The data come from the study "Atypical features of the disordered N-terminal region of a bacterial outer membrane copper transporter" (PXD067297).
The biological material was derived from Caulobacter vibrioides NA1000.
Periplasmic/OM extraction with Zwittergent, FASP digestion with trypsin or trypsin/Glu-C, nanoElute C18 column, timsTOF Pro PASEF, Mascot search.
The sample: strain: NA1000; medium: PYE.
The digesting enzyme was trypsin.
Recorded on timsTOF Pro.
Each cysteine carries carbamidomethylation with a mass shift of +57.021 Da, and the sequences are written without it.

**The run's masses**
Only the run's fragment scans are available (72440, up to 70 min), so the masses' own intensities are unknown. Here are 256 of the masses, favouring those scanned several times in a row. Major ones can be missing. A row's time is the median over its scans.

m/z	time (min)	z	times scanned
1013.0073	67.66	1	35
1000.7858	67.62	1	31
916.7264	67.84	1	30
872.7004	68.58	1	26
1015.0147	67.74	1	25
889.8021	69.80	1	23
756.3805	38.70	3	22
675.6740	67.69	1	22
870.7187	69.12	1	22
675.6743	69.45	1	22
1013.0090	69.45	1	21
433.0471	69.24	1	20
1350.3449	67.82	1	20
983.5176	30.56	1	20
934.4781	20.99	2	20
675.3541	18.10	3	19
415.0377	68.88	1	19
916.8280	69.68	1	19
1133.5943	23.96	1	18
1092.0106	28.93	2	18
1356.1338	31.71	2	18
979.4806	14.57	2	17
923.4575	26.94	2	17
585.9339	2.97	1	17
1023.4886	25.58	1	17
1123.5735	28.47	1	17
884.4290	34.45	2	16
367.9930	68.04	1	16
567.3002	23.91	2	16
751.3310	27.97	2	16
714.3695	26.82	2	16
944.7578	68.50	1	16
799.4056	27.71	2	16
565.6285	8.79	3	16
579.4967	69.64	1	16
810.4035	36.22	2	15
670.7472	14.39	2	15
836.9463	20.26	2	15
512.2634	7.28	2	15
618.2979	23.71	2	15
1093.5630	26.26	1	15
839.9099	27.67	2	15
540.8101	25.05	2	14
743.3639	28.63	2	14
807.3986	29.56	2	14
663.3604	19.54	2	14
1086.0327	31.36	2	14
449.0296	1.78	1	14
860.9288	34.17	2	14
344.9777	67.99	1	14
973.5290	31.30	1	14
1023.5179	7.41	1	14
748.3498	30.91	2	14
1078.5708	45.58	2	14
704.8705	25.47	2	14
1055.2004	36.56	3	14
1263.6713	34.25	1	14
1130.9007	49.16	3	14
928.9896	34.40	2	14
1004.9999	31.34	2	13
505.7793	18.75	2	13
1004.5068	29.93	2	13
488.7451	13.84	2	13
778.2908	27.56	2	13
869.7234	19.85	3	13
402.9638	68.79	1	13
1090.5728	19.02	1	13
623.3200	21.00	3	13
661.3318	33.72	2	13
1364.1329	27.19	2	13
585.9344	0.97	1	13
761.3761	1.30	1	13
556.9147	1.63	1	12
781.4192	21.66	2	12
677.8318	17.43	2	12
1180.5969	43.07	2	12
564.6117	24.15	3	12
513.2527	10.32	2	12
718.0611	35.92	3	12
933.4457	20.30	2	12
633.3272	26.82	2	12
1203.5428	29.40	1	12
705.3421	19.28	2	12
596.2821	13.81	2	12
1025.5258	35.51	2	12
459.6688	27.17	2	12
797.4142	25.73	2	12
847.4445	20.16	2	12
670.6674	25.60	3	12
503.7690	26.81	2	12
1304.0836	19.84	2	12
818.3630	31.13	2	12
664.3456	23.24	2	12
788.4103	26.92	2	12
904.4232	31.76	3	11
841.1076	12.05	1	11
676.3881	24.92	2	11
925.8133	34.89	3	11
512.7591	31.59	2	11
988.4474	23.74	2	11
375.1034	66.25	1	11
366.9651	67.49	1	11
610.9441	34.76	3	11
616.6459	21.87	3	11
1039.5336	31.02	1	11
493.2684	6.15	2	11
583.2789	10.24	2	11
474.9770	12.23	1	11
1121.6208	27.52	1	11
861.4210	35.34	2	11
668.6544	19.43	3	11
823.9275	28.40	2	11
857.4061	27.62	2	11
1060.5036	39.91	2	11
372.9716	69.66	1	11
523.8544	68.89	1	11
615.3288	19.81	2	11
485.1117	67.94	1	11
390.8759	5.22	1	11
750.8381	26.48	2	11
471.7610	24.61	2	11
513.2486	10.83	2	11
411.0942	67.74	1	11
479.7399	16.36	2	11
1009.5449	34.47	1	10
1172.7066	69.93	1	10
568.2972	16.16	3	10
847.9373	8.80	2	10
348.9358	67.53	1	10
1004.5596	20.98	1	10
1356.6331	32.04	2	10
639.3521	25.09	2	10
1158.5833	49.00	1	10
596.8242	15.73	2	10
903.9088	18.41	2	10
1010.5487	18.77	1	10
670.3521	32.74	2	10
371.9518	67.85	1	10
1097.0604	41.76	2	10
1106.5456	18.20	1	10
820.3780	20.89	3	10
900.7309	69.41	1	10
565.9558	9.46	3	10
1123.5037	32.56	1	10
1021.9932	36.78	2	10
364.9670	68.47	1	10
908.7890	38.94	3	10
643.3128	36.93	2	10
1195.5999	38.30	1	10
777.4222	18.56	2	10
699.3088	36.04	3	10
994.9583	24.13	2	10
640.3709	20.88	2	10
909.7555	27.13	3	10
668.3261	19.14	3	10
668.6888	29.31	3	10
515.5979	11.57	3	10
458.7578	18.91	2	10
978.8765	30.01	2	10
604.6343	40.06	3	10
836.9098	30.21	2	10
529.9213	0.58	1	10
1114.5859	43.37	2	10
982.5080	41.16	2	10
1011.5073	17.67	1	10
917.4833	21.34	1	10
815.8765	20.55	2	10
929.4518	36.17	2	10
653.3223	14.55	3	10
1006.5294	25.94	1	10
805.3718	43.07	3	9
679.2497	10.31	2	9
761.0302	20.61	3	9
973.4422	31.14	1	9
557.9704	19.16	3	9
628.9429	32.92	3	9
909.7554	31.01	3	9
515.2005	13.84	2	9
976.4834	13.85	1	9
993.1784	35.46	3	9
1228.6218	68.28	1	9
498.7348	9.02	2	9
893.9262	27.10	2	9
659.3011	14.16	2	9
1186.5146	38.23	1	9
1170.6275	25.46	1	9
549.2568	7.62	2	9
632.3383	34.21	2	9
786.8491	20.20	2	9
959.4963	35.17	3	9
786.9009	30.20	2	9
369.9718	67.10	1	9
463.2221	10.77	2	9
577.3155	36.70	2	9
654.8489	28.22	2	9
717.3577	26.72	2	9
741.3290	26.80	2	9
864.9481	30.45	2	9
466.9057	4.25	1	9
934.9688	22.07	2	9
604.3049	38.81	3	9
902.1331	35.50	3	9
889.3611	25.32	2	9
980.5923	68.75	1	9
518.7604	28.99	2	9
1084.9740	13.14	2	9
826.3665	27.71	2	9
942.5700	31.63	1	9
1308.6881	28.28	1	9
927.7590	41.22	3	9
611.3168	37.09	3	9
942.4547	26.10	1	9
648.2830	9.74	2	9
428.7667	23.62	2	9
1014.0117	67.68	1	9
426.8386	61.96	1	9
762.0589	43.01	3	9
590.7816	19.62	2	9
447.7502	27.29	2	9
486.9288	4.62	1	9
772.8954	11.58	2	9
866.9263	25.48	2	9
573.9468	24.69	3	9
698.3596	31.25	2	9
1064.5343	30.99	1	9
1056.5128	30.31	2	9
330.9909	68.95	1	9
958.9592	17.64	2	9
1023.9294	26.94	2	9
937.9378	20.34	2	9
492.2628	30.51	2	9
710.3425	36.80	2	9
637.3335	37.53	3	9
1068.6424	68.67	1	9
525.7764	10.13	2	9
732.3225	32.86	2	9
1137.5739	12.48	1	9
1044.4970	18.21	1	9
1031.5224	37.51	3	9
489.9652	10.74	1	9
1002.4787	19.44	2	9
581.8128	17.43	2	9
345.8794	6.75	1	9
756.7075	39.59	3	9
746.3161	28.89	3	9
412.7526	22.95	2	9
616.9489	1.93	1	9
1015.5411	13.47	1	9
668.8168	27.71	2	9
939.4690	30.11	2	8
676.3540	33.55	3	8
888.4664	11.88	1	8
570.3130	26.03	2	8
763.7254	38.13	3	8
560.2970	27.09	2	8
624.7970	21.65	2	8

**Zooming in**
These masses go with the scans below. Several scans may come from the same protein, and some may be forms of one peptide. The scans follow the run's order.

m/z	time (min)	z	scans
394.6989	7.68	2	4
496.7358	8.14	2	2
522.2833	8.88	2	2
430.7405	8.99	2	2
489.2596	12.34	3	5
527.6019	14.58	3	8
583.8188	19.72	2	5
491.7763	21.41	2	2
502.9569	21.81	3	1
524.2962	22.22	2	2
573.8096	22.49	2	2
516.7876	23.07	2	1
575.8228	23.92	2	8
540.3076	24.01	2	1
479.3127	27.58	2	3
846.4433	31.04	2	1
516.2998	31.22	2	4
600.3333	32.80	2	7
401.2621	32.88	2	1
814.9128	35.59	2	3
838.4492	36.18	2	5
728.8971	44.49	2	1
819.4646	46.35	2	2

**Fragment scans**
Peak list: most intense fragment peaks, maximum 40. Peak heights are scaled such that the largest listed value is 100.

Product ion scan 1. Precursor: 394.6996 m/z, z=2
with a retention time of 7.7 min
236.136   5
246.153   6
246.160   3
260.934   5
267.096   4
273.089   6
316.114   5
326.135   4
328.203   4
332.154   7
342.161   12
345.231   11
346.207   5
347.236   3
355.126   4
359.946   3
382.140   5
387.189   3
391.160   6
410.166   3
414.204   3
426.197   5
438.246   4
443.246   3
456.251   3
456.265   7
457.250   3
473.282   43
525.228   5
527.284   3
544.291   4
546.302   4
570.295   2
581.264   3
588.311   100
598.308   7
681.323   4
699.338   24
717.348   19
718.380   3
Match: AEDQVAR, probability 0.95
From: Outer membrane pilus secretion channel CpaC (cpaC, A0A0H3CC36)
Labelled peaks: y2 (246.153); b3 (316.114); y3-NH3 (328.203); y4-NH3 (456.251); y4 (473.282); b5-H2O (525.228); y5-H2O (570.295); y5 (588.311); y6-H2O (699.338); y6 (717.348)

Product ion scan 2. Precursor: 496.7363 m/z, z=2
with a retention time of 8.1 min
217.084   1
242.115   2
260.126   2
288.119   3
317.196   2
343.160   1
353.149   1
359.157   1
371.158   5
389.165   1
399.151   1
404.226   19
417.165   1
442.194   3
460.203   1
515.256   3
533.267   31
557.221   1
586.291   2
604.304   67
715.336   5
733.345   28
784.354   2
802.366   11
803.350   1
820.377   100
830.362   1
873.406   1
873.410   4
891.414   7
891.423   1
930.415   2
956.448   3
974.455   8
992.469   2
Match: TASEAESAAR, probability 0.99
From: Outer membrane pilus secretion channel CpaC (cpaC, A0A0H3CC36)
Labelled peaks: b3-H2O (242.115); b3 (260.126); internal ASE (288.119); y3 (317.196); internal ASEA (359.157); b4-H2O (371.158); b4 (389.165); y4 (404.226); b5-H2O (442.194); b5 (460.203); y5-H2O (515.256); y5 (533.267); y6-H2O (586.291); y6 (604.304); y7-H2O (715.336); y7 (733.345); y8-H2O (802.366); y8-NH3 (803.350); y8 (820.377); y9-H2O (873.406); y9 (891.414); p (992.469)

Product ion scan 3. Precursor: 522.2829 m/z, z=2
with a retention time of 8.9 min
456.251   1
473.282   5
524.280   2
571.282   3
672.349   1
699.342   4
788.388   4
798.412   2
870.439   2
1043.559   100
Match: VRAEDQVAR, probability 0.99
From: Outer membrane pilus secretion channel CpaC (cpaC, A0A0H3CC36)
Labelled peaks: b4 (456.251); y4 (473.282); b5 (571.282); b6 (699.342); y7 (788.388); b7 (798.412); p (1043.559)

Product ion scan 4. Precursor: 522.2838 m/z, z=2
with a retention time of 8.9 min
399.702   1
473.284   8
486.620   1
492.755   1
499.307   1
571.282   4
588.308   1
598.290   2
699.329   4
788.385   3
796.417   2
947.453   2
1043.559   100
The same precursor as scan 3 and at about the same time. Recurring here: scan 3's b5, b6, y4 and y7.
Match: VRAEDQVAR, probability 0.99
From: Outer membrane pilus secretion channel CpaC (cpaC, A0A0H3CC36)
Labelled peaks: b7++ (399.702); y4 (473.284); b5 (571.282); y5 (588.308); b6 (699.329); y7 (788.385); p (1043.559)

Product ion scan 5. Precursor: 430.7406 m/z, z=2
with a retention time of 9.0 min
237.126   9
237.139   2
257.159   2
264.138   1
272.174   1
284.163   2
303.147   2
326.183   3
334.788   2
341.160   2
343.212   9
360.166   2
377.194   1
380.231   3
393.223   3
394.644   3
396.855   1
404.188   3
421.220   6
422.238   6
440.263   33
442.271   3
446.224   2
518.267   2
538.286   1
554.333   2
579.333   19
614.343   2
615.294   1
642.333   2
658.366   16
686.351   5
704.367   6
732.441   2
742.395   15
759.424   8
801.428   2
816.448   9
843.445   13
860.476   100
Match: TYRPPAR, probability 0.95
From: Outer membrane pilus secretion channel CpaC (cpaC, A0A0H3CC36)
Labelled peaks: a2 (237.126); y3-NH3 (326.183); y3 (343.212); a3 (393.223); b3-NH3 (404.188); b3 (421.220); y4 (440.263); b4 (518.267); y5-NH3 (579.333); a6 (658.366); b6 (686.351); y6-NH3 (742.395); y6 (759.424); p (860.476)

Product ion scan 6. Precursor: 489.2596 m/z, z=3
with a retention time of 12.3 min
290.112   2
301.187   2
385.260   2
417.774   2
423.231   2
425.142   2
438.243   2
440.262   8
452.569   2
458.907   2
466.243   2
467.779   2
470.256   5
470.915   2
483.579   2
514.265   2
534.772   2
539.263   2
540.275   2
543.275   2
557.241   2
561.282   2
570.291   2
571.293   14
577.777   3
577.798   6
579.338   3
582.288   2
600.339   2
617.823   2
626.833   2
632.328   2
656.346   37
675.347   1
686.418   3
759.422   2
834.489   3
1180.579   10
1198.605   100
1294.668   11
Match: GPIGGSHTYRPPAR, probability 0.70 / GPLGGSHTYRPPAR, probability 0.20
The sequence fits with Ile and with Leu.
From: Outer membrane pilus secretion channel CpaC (cpaC, A0A0H3CC36)
Labelled peaks for the leading candidate: y4-NH3 (423.231); y4 (440.262); p-NH3+++ (483.579); y10++ (571.293); y5-NH3 (579.338); y12++ (656.346); y6 (759.422); y11 (1198.605); y12-NH3 (1294.668)

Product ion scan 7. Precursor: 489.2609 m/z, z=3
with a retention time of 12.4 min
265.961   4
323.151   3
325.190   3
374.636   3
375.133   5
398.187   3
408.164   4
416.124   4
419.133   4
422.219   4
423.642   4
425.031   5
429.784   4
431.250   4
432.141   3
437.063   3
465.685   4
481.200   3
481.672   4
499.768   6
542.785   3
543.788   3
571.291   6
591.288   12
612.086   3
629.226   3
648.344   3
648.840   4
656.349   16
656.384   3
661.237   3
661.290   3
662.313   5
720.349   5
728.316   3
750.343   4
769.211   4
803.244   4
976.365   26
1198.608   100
Match: GPIGGSHTYRPPAR, probability 0.50 / GPLGGSHTYRPPAR, probability 0.15 / something unlisted, probability 0.35
The sequence fits with Ile and with Leu.
From: Outer membrane pilus secretion channel CpaC (cpaC, A0A0H3CC36), if the peptide is right
Labelled peaks for the leading candidate: b4 (325.190); y9++ (542.785); y10++ (571.291); y11-NH3++ (591.288); y12++ (656.349); y11 (1198.608)

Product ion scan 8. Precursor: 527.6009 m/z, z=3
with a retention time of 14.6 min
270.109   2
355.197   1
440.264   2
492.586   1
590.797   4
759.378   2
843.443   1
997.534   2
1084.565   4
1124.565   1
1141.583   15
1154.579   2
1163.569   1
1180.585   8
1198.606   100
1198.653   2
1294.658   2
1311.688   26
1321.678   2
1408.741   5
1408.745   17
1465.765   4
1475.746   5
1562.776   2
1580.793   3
Match: DGPIGGSHTYRPPAR, probability 0.75 / DGPLGGSHTYRPPAR, probability 0.20
The sequence fits with Ile and with Leu.
From: Outer membrane pilus secretion channel CpaC (cpaC, A0A0H3CC36)
Labelled peaks for the leading candidate: b3 (270.109); y4 (440.264); y11-H2O++ (590.797); y7-NH3 (843.443); y8 (997.534); y9 (1084.565); y10-NH3 (1124.565); y10 (1141.583); y11-H2O (1180.585); y11 (1198.606); y12-NH3 (1294.658); y12 (1311.688); y13 (1408.745); y14 (1465.765); p (1580.793)

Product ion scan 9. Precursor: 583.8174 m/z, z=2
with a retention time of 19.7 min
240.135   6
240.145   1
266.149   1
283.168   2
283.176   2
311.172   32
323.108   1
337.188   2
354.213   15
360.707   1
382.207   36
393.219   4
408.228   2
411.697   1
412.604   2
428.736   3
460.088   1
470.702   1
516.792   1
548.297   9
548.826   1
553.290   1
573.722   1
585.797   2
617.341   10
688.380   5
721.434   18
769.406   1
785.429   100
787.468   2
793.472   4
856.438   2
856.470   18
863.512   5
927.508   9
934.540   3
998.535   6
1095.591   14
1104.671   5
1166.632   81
Match: APAAAPAPVM(+15.99)VR, probability 0.99
From: Outer membrane pilus secretion channel CpaC (cpaC, A0A0H3CC36)
Labelled peaks: b3 (240.135); internal PAP (266.149); a4 (283.176); b4 (311.172); internal APAP (337.188); a5 (354.213); b5 (382.207); y7++ (393.219); y8++ (428.736); y11++ (548.297); y5 (617.341); y6 (688.380); y7-CH4SO (721.434); y7 (785.429); y8 (856.470); y9-CH4SO (863.512); y9 (927.508); y10-CH4SO (934.540); y10 (998.535); y11 (1095.591); p (1166.632)

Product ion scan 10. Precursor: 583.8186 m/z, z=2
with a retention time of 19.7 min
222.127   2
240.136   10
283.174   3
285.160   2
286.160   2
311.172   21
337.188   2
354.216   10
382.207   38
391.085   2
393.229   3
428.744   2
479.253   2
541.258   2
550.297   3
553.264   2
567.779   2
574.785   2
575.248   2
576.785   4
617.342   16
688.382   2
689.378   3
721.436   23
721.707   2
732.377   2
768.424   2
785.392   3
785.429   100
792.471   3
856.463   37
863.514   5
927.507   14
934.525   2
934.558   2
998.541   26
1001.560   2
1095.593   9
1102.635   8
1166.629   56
The same precursor as scan 9 and at about the same time. Recurring here: that scan's y5, y6, y7, y8, y8++, y9, y10 and y11.
Match: APAAAPAPVM(+15.99)VR, probability 0.99
From: Outer membrane pilus secretion channel CpaC (cpaC, A0A0H3CC36)
Labelled peaks: b3-H2O (222.127); b3 (240.136); a4 (283.174); b4 (311.172); internal APAP (337.188); a5 (354.216); b5 (382.207); y8++ (428.744); b6 (479.253); b7 (550.297); y5 (617.342); y6 (688.382); y7-CH4SO (721.436); y7 (785.429); y8-CH4SO (792.471); y8 (856.463); y9 (927.507); y10 (998.541); y11 (1095.593); p (1166.629)

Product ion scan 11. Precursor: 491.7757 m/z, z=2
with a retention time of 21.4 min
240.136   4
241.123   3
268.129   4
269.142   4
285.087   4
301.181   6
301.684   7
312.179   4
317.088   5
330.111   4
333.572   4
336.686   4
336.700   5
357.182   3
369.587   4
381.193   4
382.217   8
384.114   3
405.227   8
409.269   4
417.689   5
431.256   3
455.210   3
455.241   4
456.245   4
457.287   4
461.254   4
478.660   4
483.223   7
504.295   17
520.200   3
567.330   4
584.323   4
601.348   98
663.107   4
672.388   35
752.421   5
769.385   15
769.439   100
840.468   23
Relative to scan 9, this peptide measures about 184.08 Da lighter. Shifted by that mass, divided by the ion's charge: scan 9's y6 to 504.295 (y4 here), y7 to 601.348 (y5 here), y7++ to 301.181 (y5++ here), y8 to 672.388 (y6 here), y8++ to 336.700 (y6++ here).
Match: AAAPAPVMVR, probability 0.99
From: Outer membrane pilus secretion channel CpaC (cpaC, A0A0H3CC36)
Labelled peaks: internal AAP (240.136); y5++ (301.181); y6++ (336.700); y3 (405.227); b6-H2O (461.254); y4 (504.295); y5-NH3 (584.323); y5 (601.348); y6 (672.388); y7-NH3 (752.421); y7 (769.439); y8 (840.468)

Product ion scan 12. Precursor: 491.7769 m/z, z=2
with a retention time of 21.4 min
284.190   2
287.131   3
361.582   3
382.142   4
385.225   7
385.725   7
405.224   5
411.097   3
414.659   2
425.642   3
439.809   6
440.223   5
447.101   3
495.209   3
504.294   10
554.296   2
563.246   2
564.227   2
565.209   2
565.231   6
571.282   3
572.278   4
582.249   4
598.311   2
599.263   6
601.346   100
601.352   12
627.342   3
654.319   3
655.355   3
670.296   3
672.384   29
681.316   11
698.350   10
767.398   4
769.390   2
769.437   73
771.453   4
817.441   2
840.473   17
Same precursor as scan 11 and at about the same time. The peaks in common include that scan's y3, y4, y5, y6, y7 and y8.
Match: AAAPAPVMVR, probability 0.99
From: Outer membrane pilus secretion channel CpaC (cpaC, A0A0H3CC36)
Labelled peaks: y7++ (385.225); y3 (405.224); y4 (504.294); y5 (601.352); y6-NH3 (655.355); y6 (672.384); y7 (769.437); y8 (840.473)

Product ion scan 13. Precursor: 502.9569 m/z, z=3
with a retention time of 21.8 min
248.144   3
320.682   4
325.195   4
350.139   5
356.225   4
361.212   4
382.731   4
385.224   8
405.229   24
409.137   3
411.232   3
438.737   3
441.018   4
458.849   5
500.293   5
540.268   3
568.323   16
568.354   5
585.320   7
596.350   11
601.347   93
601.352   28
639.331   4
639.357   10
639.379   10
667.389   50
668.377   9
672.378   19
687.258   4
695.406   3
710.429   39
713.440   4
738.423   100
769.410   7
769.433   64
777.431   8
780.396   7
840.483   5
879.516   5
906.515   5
Relative to scan 12, this peptide measures about 524.31 Da heavier. The peaks in common include that scan's y3, y5, y6, y7, y7++ and y8.
Match: VTRAPAAAPAPVMVR, probability 0.90
From: Outer membrane pilus secretion channel CpaC (cpaC, A0A0H3CC36)
Labelled peaks: b7-H2O++ (325.195); y7++ (385.224); y3 (405.229); b4-NH3 (411.232); a6 (568.354); b6 (596.350); y5 (601.347); b7 (667.389); y6 (672.378); y14-H2O++ (695.406); a8 (710.429); b8 (738.423); y7 (769.433); y8 (840.483); b10 (906.515)

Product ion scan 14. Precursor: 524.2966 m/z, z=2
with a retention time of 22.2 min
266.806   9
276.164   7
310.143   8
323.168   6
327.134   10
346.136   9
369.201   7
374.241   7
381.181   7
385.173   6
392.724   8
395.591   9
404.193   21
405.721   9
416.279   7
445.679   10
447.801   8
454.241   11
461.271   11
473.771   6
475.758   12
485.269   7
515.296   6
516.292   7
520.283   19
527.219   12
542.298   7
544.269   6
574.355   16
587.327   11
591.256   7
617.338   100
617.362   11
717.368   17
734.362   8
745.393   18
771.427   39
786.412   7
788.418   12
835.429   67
Match: VLNM(+15.99)ISVAGK, probability 0.90
From: Outer membrane pilus secretion channel CpaC (cpaC, A0A0H3CC36)
Labelled peaks: y4 (374.241); y5 (461.271); p-H2O++ (515.296); y6 (574.355); b5 (587.327); y8 (835.429)

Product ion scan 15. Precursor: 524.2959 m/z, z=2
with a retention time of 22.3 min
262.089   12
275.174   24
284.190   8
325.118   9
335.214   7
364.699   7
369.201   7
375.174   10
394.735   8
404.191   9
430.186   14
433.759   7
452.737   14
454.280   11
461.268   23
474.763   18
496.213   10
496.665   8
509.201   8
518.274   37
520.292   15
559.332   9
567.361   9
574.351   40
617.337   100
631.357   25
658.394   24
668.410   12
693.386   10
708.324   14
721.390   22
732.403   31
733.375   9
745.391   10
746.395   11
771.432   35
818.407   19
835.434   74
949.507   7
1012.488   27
The same precursor as scan 14 and at about the same time. Recurring here: that scan's y5, y6 and y8.
Match: VLNM(+15.99)ISVAGK, probability 0.99
From: Outer membrane pilus secretion channel CpaC (cpaC, A0A0H3CC36)
Labelled peaks: y3 (275.174); y5 (461.268); y9++ (474.763); y6 (574.351); y7 (721.390); y8-CH4SO (771.432); y8-NH3 (818.407); y8 (835.434)

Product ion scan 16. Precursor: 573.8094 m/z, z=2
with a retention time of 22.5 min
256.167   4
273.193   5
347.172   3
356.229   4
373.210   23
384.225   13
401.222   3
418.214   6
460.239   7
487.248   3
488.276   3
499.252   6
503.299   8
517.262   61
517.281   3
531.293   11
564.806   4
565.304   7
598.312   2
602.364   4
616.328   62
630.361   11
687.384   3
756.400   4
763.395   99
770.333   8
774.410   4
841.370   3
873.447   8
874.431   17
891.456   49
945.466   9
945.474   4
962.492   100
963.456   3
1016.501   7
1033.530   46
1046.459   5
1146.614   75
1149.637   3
Match: IAAQFVGSPEK, probability 0.99
From: Outer membrane pilus secretion channel CpaC (cpaC, A0A0H3CC36)
Labelled peaks: b3 (256.167); internal AQF (347.172); a4 (356.229); y3 (373.210); b4 (384.225); y4 (460.239); y5-H2O (499.252); a5 (503.299); y5 (517.262); b5 (531.293); p-H2O++ (564.806); p-NH3++ (565.304); y6-H2O (598.312); a6 (602.364); y6 (616.328); b6 (630.361); b7 (687.384); b8-H2O (756.400); y7 (763.395); b8 (774.410); y8-H2O (873.447); y8-NH3 (874.431); y8 (891.456); y9-NH3 (945.466); y9 (962.492); y10-NH3 (1016.501); y10 (1033.530); p (1146.614)

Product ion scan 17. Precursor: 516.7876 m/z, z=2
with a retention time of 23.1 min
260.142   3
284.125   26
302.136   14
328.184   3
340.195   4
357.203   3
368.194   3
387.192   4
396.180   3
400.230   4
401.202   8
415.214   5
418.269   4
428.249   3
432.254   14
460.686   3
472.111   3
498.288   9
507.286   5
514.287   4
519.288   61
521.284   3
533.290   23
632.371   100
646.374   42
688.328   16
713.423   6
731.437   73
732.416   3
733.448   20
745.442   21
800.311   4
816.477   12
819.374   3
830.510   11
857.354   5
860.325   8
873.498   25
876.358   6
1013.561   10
Match: DSVVLSGTVR, probability 0.99
From: Outer membrane pilus secretion channel CpaC (cpaC, A0A0H3CC36)
Labelled peaks: b3-H2O (284.125); b3 (302.136); b4 (401.202); y4 (432.254); b5 (514.287); y5 (519.288); y6 (632.371); y7-H2O (713.423); y7 (731.437); y8 (830.510)

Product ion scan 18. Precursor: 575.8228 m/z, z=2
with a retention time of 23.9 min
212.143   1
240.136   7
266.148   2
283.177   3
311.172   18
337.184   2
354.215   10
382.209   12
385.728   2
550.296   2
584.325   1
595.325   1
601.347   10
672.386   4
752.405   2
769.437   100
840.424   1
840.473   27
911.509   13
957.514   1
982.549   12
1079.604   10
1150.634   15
Against scan 9, this peptide measures about 15.99 Da lighter. Shared peaks include scan 9's b3, b4 and b5. Moved by the same mass: that scan's y5 to 601.347, y6 to 672.386, y7 to 769.437, y8 to 840.473, y9 to 911.509.
Match: APAAAPAPVMVR, probability 0.99
From: Outer membrane pilus secretion channel CpaC (cpaC, A0A0H3CC36)
Labelled peaks: a3 (212.143); b3 (240.136); internal PAP (266.148); a4 (283.177); b4 (311.172); internal APAP (337.184); a5 (354.215); b5 (382.209); b7 (550.296); y5-NH3 (584.325); internal PAPVMV (595.325); y5 (601.347); y6 (672.386); y7-NH3 (752.405); y7 (769.437); y8 (840.473); y9 (911.509); y10 (982.549); y11 (1079.604); p (1150.634)

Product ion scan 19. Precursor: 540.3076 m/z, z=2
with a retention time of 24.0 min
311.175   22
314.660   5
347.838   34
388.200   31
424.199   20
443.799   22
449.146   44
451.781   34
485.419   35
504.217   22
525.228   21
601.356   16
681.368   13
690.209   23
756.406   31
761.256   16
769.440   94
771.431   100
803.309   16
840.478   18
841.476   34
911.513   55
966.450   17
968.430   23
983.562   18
Against scan 18, the neutral mass is about 71.03 Da lighter. The peaks in common include that scan's y5, y7, y8 and y9. Shifted by that mass: scan 18's b5 to 311.175 (b4 here).
Match: PAAAPAPVMVR, probability 0.85 / something unlisted, probability 0.15
From: Outer membrane pilus secretion channel CpaC (cpaC, A0A0H3CC36)
Labelled peaks: b4 (311.175); y3-NH3 (388.200); y5 (601.356); y7 (769.440); y8 (840.478); y9 (911.513)

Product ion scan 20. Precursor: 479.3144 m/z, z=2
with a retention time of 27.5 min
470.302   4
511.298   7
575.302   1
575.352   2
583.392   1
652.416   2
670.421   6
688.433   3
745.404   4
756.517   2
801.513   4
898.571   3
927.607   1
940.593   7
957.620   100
Match: RILSLSIR, probability 0.99
From: Outer membrane pilus secretion channel CpaC (cpaC, A0A0H3CC36)
Labelled peaks: b4 (470.302); y5 (575.352); b5 (583.392); b6-H2O (652.416); b6 (670.421); y6 (688.433); y7 (801.513); p (957.620)

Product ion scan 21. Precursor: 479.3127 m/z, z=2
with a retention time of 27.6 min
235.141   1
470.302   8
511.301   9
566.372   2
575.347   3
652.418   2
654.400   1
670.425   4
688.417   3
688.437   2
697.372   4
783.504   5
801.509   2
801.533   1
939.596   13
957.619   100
Same precursor as scan 20 and at about the same time. Recurring here: that scan's b4, b6, y5, y6 and y7.
Match: RILSLSIR, probability 0.99
From: Outer membrane pilus secretion channel CpaC (cpaC, A0A0H3CC36)
Labelled peaks: b4 (470.302); b5-NH3 (566.372); y5 (575.347); b6-H2O (652.418); b6 (670.425); y6 (688.437); b7 (783.504); y7 (801.509); p (957.619)

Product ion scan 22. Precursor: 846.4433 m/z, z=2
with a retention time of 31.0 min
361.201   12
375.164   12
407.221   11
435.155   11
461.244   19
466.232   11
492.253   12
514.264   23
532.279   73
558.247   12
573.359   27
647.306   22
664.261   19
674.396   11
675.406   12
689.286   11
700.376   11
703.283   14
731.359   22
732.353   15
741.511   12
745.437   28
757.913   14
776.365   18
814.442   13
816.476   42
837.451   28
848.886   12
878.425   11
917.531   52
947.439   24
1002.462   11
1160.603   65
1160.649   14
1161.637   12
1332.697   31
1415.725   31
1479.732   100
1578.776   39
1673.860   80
Match: IVM(+15.99)TADQTAATLELAK, probability 0.99
From: Outer membrane pilus secretion channel CpaC (cpaC, A0A0H3CC36)
Labelled peaks: internal M(+15.99)TAD (435.155); b4 (461.244); b5-H2O (514.264); b5 (532.279); y5 (573.359); b6 (647.306); y6 (674.396); y14-H2O++ (731.359); y7 (745.437); p-CH4SO++ (814.442); y8 (816.476); p-H2O++ (837.451); y9 (917.531); b9 (947.439); y11 (1160.603); y13 (1332.697); y14-CH4SO (1415.725); y14 (1479.732); y15 (1578.776)

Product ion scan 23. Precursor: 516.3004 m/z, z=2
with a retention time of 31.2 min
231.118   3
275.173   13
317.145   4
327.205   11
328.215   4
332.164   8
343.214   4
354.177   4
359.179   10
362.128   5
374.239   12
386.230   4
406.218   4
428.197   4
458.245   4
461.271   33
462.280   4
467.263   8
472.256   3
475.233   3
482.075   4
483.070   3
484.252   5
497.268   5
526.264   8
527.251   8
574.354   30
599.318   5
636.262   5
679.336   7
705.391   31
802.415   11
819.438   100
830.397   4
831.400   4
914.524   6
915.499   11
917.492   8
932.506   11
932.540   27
Relative to scan 15, the neutral mass is about 15.99 Da lighter. Recurring here: that scan's y3, y5 and y6. Shifted by that mass: scan 15's y7 to 705.391, y8 to 819.438.
Match: VLNMISVAGK, probability 0.99
From: Outer membrane pilus secretion channel CpaC (cpaC, A0A0H3CC36)
Labelled peaks: y3 (275.173); b3 (327.205); internal MIS (332.164); y4 (374.239); b4 (458.245); y5 (461.271); internal LNMI (472.256); y6 (574.354); y7 (705.391); y8-NH3 (802.415); y8 (819.438); y9-H2O (914.524); y9-NH3 (915.499); y9 (932.540)

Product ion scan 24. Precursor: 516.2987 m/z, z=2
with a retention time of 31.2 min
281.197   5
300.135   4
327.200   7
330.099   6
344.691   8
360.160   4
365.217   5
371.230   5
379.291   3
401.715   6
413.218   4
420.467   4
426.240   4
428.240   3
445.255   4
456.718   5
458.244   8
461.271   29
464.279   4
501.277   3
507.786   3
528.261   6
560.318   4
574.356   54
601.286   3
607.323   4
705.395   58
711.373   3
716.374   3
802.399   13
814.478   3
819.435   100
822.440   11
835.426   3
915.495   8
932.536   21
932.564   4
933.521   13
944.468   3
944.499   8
The same precursor as scan 23 and at about the same time. The peaks in common include that scan's b3, b4, y5, y6, y7, y8 and y9.
Match: VLNMISVAGK, probability 0.99
From: Outer membrane pilus secretion channel CpaC (cpaC, A0A0H3CC36)
Labelled peaks: b3 (327.200); y7-NH3++ (344.691); internal ISVA (371.230); y8-NH3++ (401.715); b4 (458.244); y5 (461.271); p-NH3++ (507.786); y6 (574.356); y7 (705.395); y8-NH3 (802.399); y8 (819.435); y9-NH3 (915.495); y9 (932.536)

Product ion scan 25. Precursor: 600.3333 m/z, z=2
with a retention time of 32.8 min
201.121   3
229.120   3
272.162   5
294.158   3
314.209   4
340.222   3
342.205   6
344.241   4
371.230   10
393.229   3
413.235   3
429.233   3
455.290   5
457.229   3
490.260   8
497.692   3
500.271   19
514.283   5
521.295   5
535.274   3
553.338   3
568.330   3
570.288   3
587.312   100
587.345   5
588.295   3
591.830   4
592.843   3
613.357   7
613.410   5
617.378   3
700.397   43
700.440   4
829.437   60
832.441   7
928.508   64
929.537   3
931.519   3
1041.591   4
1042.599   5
Match: SAIVELPSEVR, probability 0.99
From: Outer membrane pilus secretion channel CpaC (cpaC, A0A0H3CC36)
Labelled peaks: internal VE-CO (201.121); internal VE (229.120); b3 (272.162); y5++ (294.158); b4 (371.230); y4 (490.260); b5 (500.271); y9++ (521.295); y5-NH3 (570.288); y5 (587.312); p-NH3++ (591.830); b6 (613.357); y6 (700.397); y7 (829.437); y8 (928.508); y9 (1041.591); y9 isotope (1042.599)

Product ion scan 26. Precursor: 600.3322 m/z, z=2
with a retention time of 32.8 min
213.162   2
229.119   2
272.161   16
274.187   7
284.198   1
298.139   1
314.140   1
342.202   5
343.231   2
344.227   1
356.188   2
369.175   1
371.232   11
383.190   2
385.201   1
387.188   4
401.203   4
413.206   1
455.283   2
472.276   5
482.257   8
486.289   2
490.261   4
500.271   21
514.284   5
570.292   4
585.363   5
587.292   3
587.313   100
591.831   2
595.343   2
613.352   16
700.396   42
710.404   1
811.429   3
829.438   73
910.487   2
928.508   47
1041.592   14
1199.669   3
Same precursor as scan 25 and at about the same time. The peaks in common include scan 25's b5, b6, y4, y5, y6, y7, y8 and y9.
Match: SAIVELPSEVR, probability 0.99
From: Outer membrane pilus secretion channel CpaC (cpaC, A0A0H3CC36)
Labelled peaks: internal VE (229.119); b3 (272.161); y2 (274.187); internal AIV (284.198); internal IVE (342.202); a4 (343.231); b4 (371.232); internal IVEL (455.283); a5 (472.276); b5-H2O (482.257); y4 (490.261); b5 (500.271); y5-NH3 (570.292); a6 (585.363); y5 (587.313); b6-H2O (595.343); b6 (613.352); y6 (700.396); b7 (710.404); y7-H2O (811.429); y7 (829.438); y8-H2O (910.487); y8 (928.508); y9 (1041.592)

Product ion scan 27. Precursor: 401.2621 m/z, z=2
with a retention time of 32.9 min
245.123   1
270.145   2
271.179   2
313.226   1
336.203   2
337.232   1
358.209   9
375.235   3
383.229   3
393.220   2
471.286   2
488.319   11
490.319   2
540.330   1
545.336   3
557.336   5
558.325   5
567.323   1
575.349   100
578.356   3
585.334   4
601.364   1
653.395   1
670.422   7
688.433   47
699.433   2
Match: ILSLSIR, probability 0.95
From: Outer membrane pilus secretion channel CpaC (cpaC, A0A0H3CC36)
Labelled peaks: y2-NH3 (271.179); y6-NH3++ (336.203); y3-NH3 (358.209); y3 (375.235); y4-NH3 (471.286); y4 (488.319); y5-H2O (557.336); y5-NH3 (558.325); y5 (575.349); y6-H2O (670.422); y6 (688.433)

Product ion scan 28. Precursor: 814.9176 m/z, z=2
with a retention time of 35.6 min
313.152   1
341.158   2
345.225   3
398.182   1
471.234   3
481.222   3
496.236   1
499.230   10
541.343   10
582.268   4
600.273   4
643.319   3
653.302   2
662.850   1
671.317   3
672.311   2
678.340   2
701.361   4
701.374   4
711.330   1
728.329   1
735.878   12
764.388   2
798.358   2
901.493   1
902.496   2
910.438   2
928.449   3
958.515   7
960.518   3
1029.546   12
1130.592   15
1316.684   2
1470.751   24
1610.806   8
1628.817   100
Match: TGPGWTAGSLCPVVAR, probability 0.99
From: Outer membrane pilus secretion channel CpaC (cpaC, A0A0H3CC36)
Labelled peaks: b4 (313.152); internal PGW (341.158); y3 (345.225); internal GPGW (398.182); a5 (471.234); b5-H2O (481.222); b5 (499.230); y5 (541.343); b6-H2O (582.268); b6 (600.273); a7 (643.319); b7-H2O (653.302); b7 (671.317); y13-H2O++ (678.340); y6 (701.374); b8 (728.329); y14++ (735.878); y15++ (764.388); y8 (901.493); y8 isotope (902.496); b10-H2O (910.438); b10 (928.449); y9 (958.515); y10 (1029.546); y11 (1130.592); y12 (1316.684); y14 (1470.751); p (1628.817)

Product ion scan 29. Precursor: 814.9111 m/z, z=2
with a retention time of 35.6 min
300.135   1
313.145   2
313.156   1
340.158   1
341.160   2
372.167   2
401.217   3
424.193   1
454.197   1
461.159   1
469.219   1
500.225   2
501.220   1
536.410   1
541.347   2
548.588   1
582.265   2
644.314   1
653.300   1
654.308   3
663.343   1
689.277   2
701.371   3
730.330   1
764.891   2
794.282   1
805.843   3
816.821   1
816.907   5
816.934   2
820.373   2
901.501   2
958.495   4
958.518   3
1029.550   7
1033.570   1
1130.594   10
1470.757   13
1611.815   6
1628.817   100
Same precursor as scan 28 and at about the same time. Recurring here: that scan's b4, y5, y6, y8, y9, y10, y11 and y14.
Match: TGPGWTAGSLCPVVAR, probability 0.99
From: Outer membrane pilus secretion channel CpaC (cpaC, A0A0H3CC36)
Labelled peaks: b4 (313.156); internal PGW (341.160); y5 (541.347); b6-H2O (582.265); b7-H2O (653.300); y6 (701.371); y8 (901.501); y9 (958.518); y10 (1029.550); y11 (1130.594); y14 (1470.757); p (1628.817)

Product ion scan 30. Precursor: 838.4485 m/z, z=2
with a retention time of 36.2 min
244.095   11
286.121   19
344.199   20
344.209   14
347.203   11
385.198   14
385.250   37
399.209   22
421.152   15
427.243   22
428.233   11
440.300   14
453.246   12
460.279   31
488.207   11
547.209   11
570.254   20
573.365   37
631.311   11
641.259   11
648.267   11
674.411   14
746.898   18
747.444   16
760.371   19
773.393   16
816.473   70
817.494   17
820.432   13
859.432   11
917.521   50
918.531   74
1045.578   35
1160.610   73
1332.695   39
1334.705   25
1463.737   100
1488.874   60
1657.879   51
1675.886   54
Compared with scan 22, the neutral mass is about 15.99 Da lighter. The peaks in common include scan 22's y5, y6, y8, y9, y11 and y13. Shifted by that mass: scan 22's b6 to 631.311, y14 to 1463.737.
Match: IVMTADQTAATLELAK, probability 0.99
From: Outer membrane pilus secretion channel CpaC (cpaC, A0A0H3CC36)
Labelled peaks: b3 (344.199); b4-H2O (427.243); y4 (460.279); y5 (573.365); b6 (631.311); y6 (674.411); y15-NH3++ (773.393); y8 (816.473); y9 (917.521); y10 (1045.578); y11 (1160.610); y13 (1332.695); y14 (1463.737); p (1675.886)

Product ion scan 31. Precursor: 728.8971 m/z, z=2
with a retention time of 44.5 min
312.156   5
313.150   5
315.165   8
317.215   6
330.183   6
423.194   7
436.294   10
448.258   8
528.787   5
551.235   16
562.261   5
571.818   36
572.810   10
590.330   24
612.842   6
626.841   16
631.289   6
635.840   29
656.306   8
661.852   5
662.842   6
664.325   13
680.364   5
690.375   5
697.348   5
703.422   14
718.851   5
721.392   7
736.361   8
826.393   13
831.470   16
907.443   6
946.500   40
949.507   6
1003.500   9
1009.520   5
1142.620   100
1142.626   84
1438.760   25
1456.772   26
Match: VSQPVDQLAAMLGK, probability 0.99
From: Outer membrane pilus secretion channel CpaC (cpaC, A0A0H3CC36)
Labelled peaks: internal PVD (312.156); internal SQP (313.150); b3 (315.165); y3 (317.215); y4 (448.258); y11++ (571.818); y6 (590.330); y12-H2O++ (626.841); y12++ (635.840); y7 (703.422); b7-H2O (736.361); y8 (831.470); y9 (946.500); b10 (1009.520); y11 (1142.626); p (1456.772)

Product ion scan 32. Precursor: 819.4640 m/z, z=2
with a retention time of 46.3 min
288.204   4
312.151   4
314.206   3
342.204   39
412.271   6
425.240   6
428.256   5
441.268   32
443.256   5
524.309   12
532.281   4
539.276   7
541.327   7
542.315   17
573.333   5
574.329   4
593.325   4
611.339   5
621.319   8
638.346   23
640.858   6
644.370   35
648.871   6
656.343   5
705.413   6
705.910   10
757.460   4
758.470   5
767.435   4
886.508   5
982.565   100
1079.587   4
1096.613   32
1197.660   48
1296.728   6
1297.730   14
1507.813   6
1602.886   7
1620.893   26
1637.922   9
Match: DLLVTNPQIADAVLR, probability 0.99
From: Outer membrane pilus secretion channel CpaC (cpaC, A0A0H3CC36)
Labelled peaks: y2 (288.204); a3 (314.206); b3 (342.204); b4 (441.268); y8++ (443.256); b5-H2O (524.309); b5 (542.315); y5 (573.333); b6-H2O (638.346); y6 (644.370); y12++ (648.871); y13++ (705.413); y13++ isotope (705.910); y7 (757.460); y9 (982.565); y10-NH3 (1079.587); y10 (1096.613); y11 (1197.660); y12 (1296.728); p (1637.922)

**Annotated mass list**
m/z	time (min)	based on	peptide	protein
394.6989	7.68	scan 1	AEDQVAR	cpaC
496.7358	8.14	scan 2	TASEAESAAR	cpaC
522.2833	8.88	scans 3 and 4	VRAEDQVAR	cpaC
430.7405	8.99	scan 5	TYRPPAR	cpaC
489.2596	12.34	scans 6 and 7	GPIGGSHTYRPPAR (I or L uncertain)	cpaC
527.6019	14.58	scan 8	DGPIGGSHTYRPPAR (I or L uncertain)	cpaC
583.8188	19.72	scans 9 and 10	APAAAPAPVM(+15.99)VR	cpaC
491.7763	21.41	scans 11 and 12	AAAPAPVMVR	cpaC
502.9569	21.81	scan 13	VTRAPAAAPAPVMVR	cpaC
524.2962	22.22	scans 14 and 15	VLNM(+15.99)ISVAGK	cpaC
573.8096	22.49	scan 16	IAAQFVGSPEK	cpaC
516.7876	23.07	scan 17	DSVVLSGTVR	cpaC
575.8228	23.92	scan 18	APAAAPAPVMVR	cpaC
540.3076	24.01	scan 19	PAAAPAPVMVR	cpaC
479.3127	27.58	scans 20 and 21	RILSLSIR	cpaC
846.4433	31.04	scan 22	IVM(+15.99)TADQTAATLELAK	cpaC
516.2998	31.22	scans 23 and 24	VLNMISVAGK	cpaC
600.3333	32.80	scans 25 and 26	SAIVELPSEVR	cpaC
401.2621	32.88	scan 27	ILSLSIR	cpaC
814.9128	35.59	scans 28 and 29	TGPGWTAGSLCPVVAR	cpaC
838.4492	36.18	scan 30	IVMTADQTAATLELAK	cpaC
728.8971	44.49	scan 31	VSQPVDQLAAMLGK	cpaC
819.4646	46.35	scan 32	DLLVTNPQIADAVLR	cpaC

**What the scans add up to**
- Scans 1, 2, 3, 4, 5, 6, 8, 9, 10, 11, 12, 13, 14, 15, 16, 17, 18, 19, 20, 21, 22, 23, 24, 25, 26, 27, 28, 29, 30, 31 and 32: 20 peptides of Outer membrane pilus secretion channel CpaC (cpaC, A0A0H3CC36). These scans cover residues 40-92, 95-120, 146-167, 181-221 and 294-309 of its 560 residues. Scan 7 may belong here too.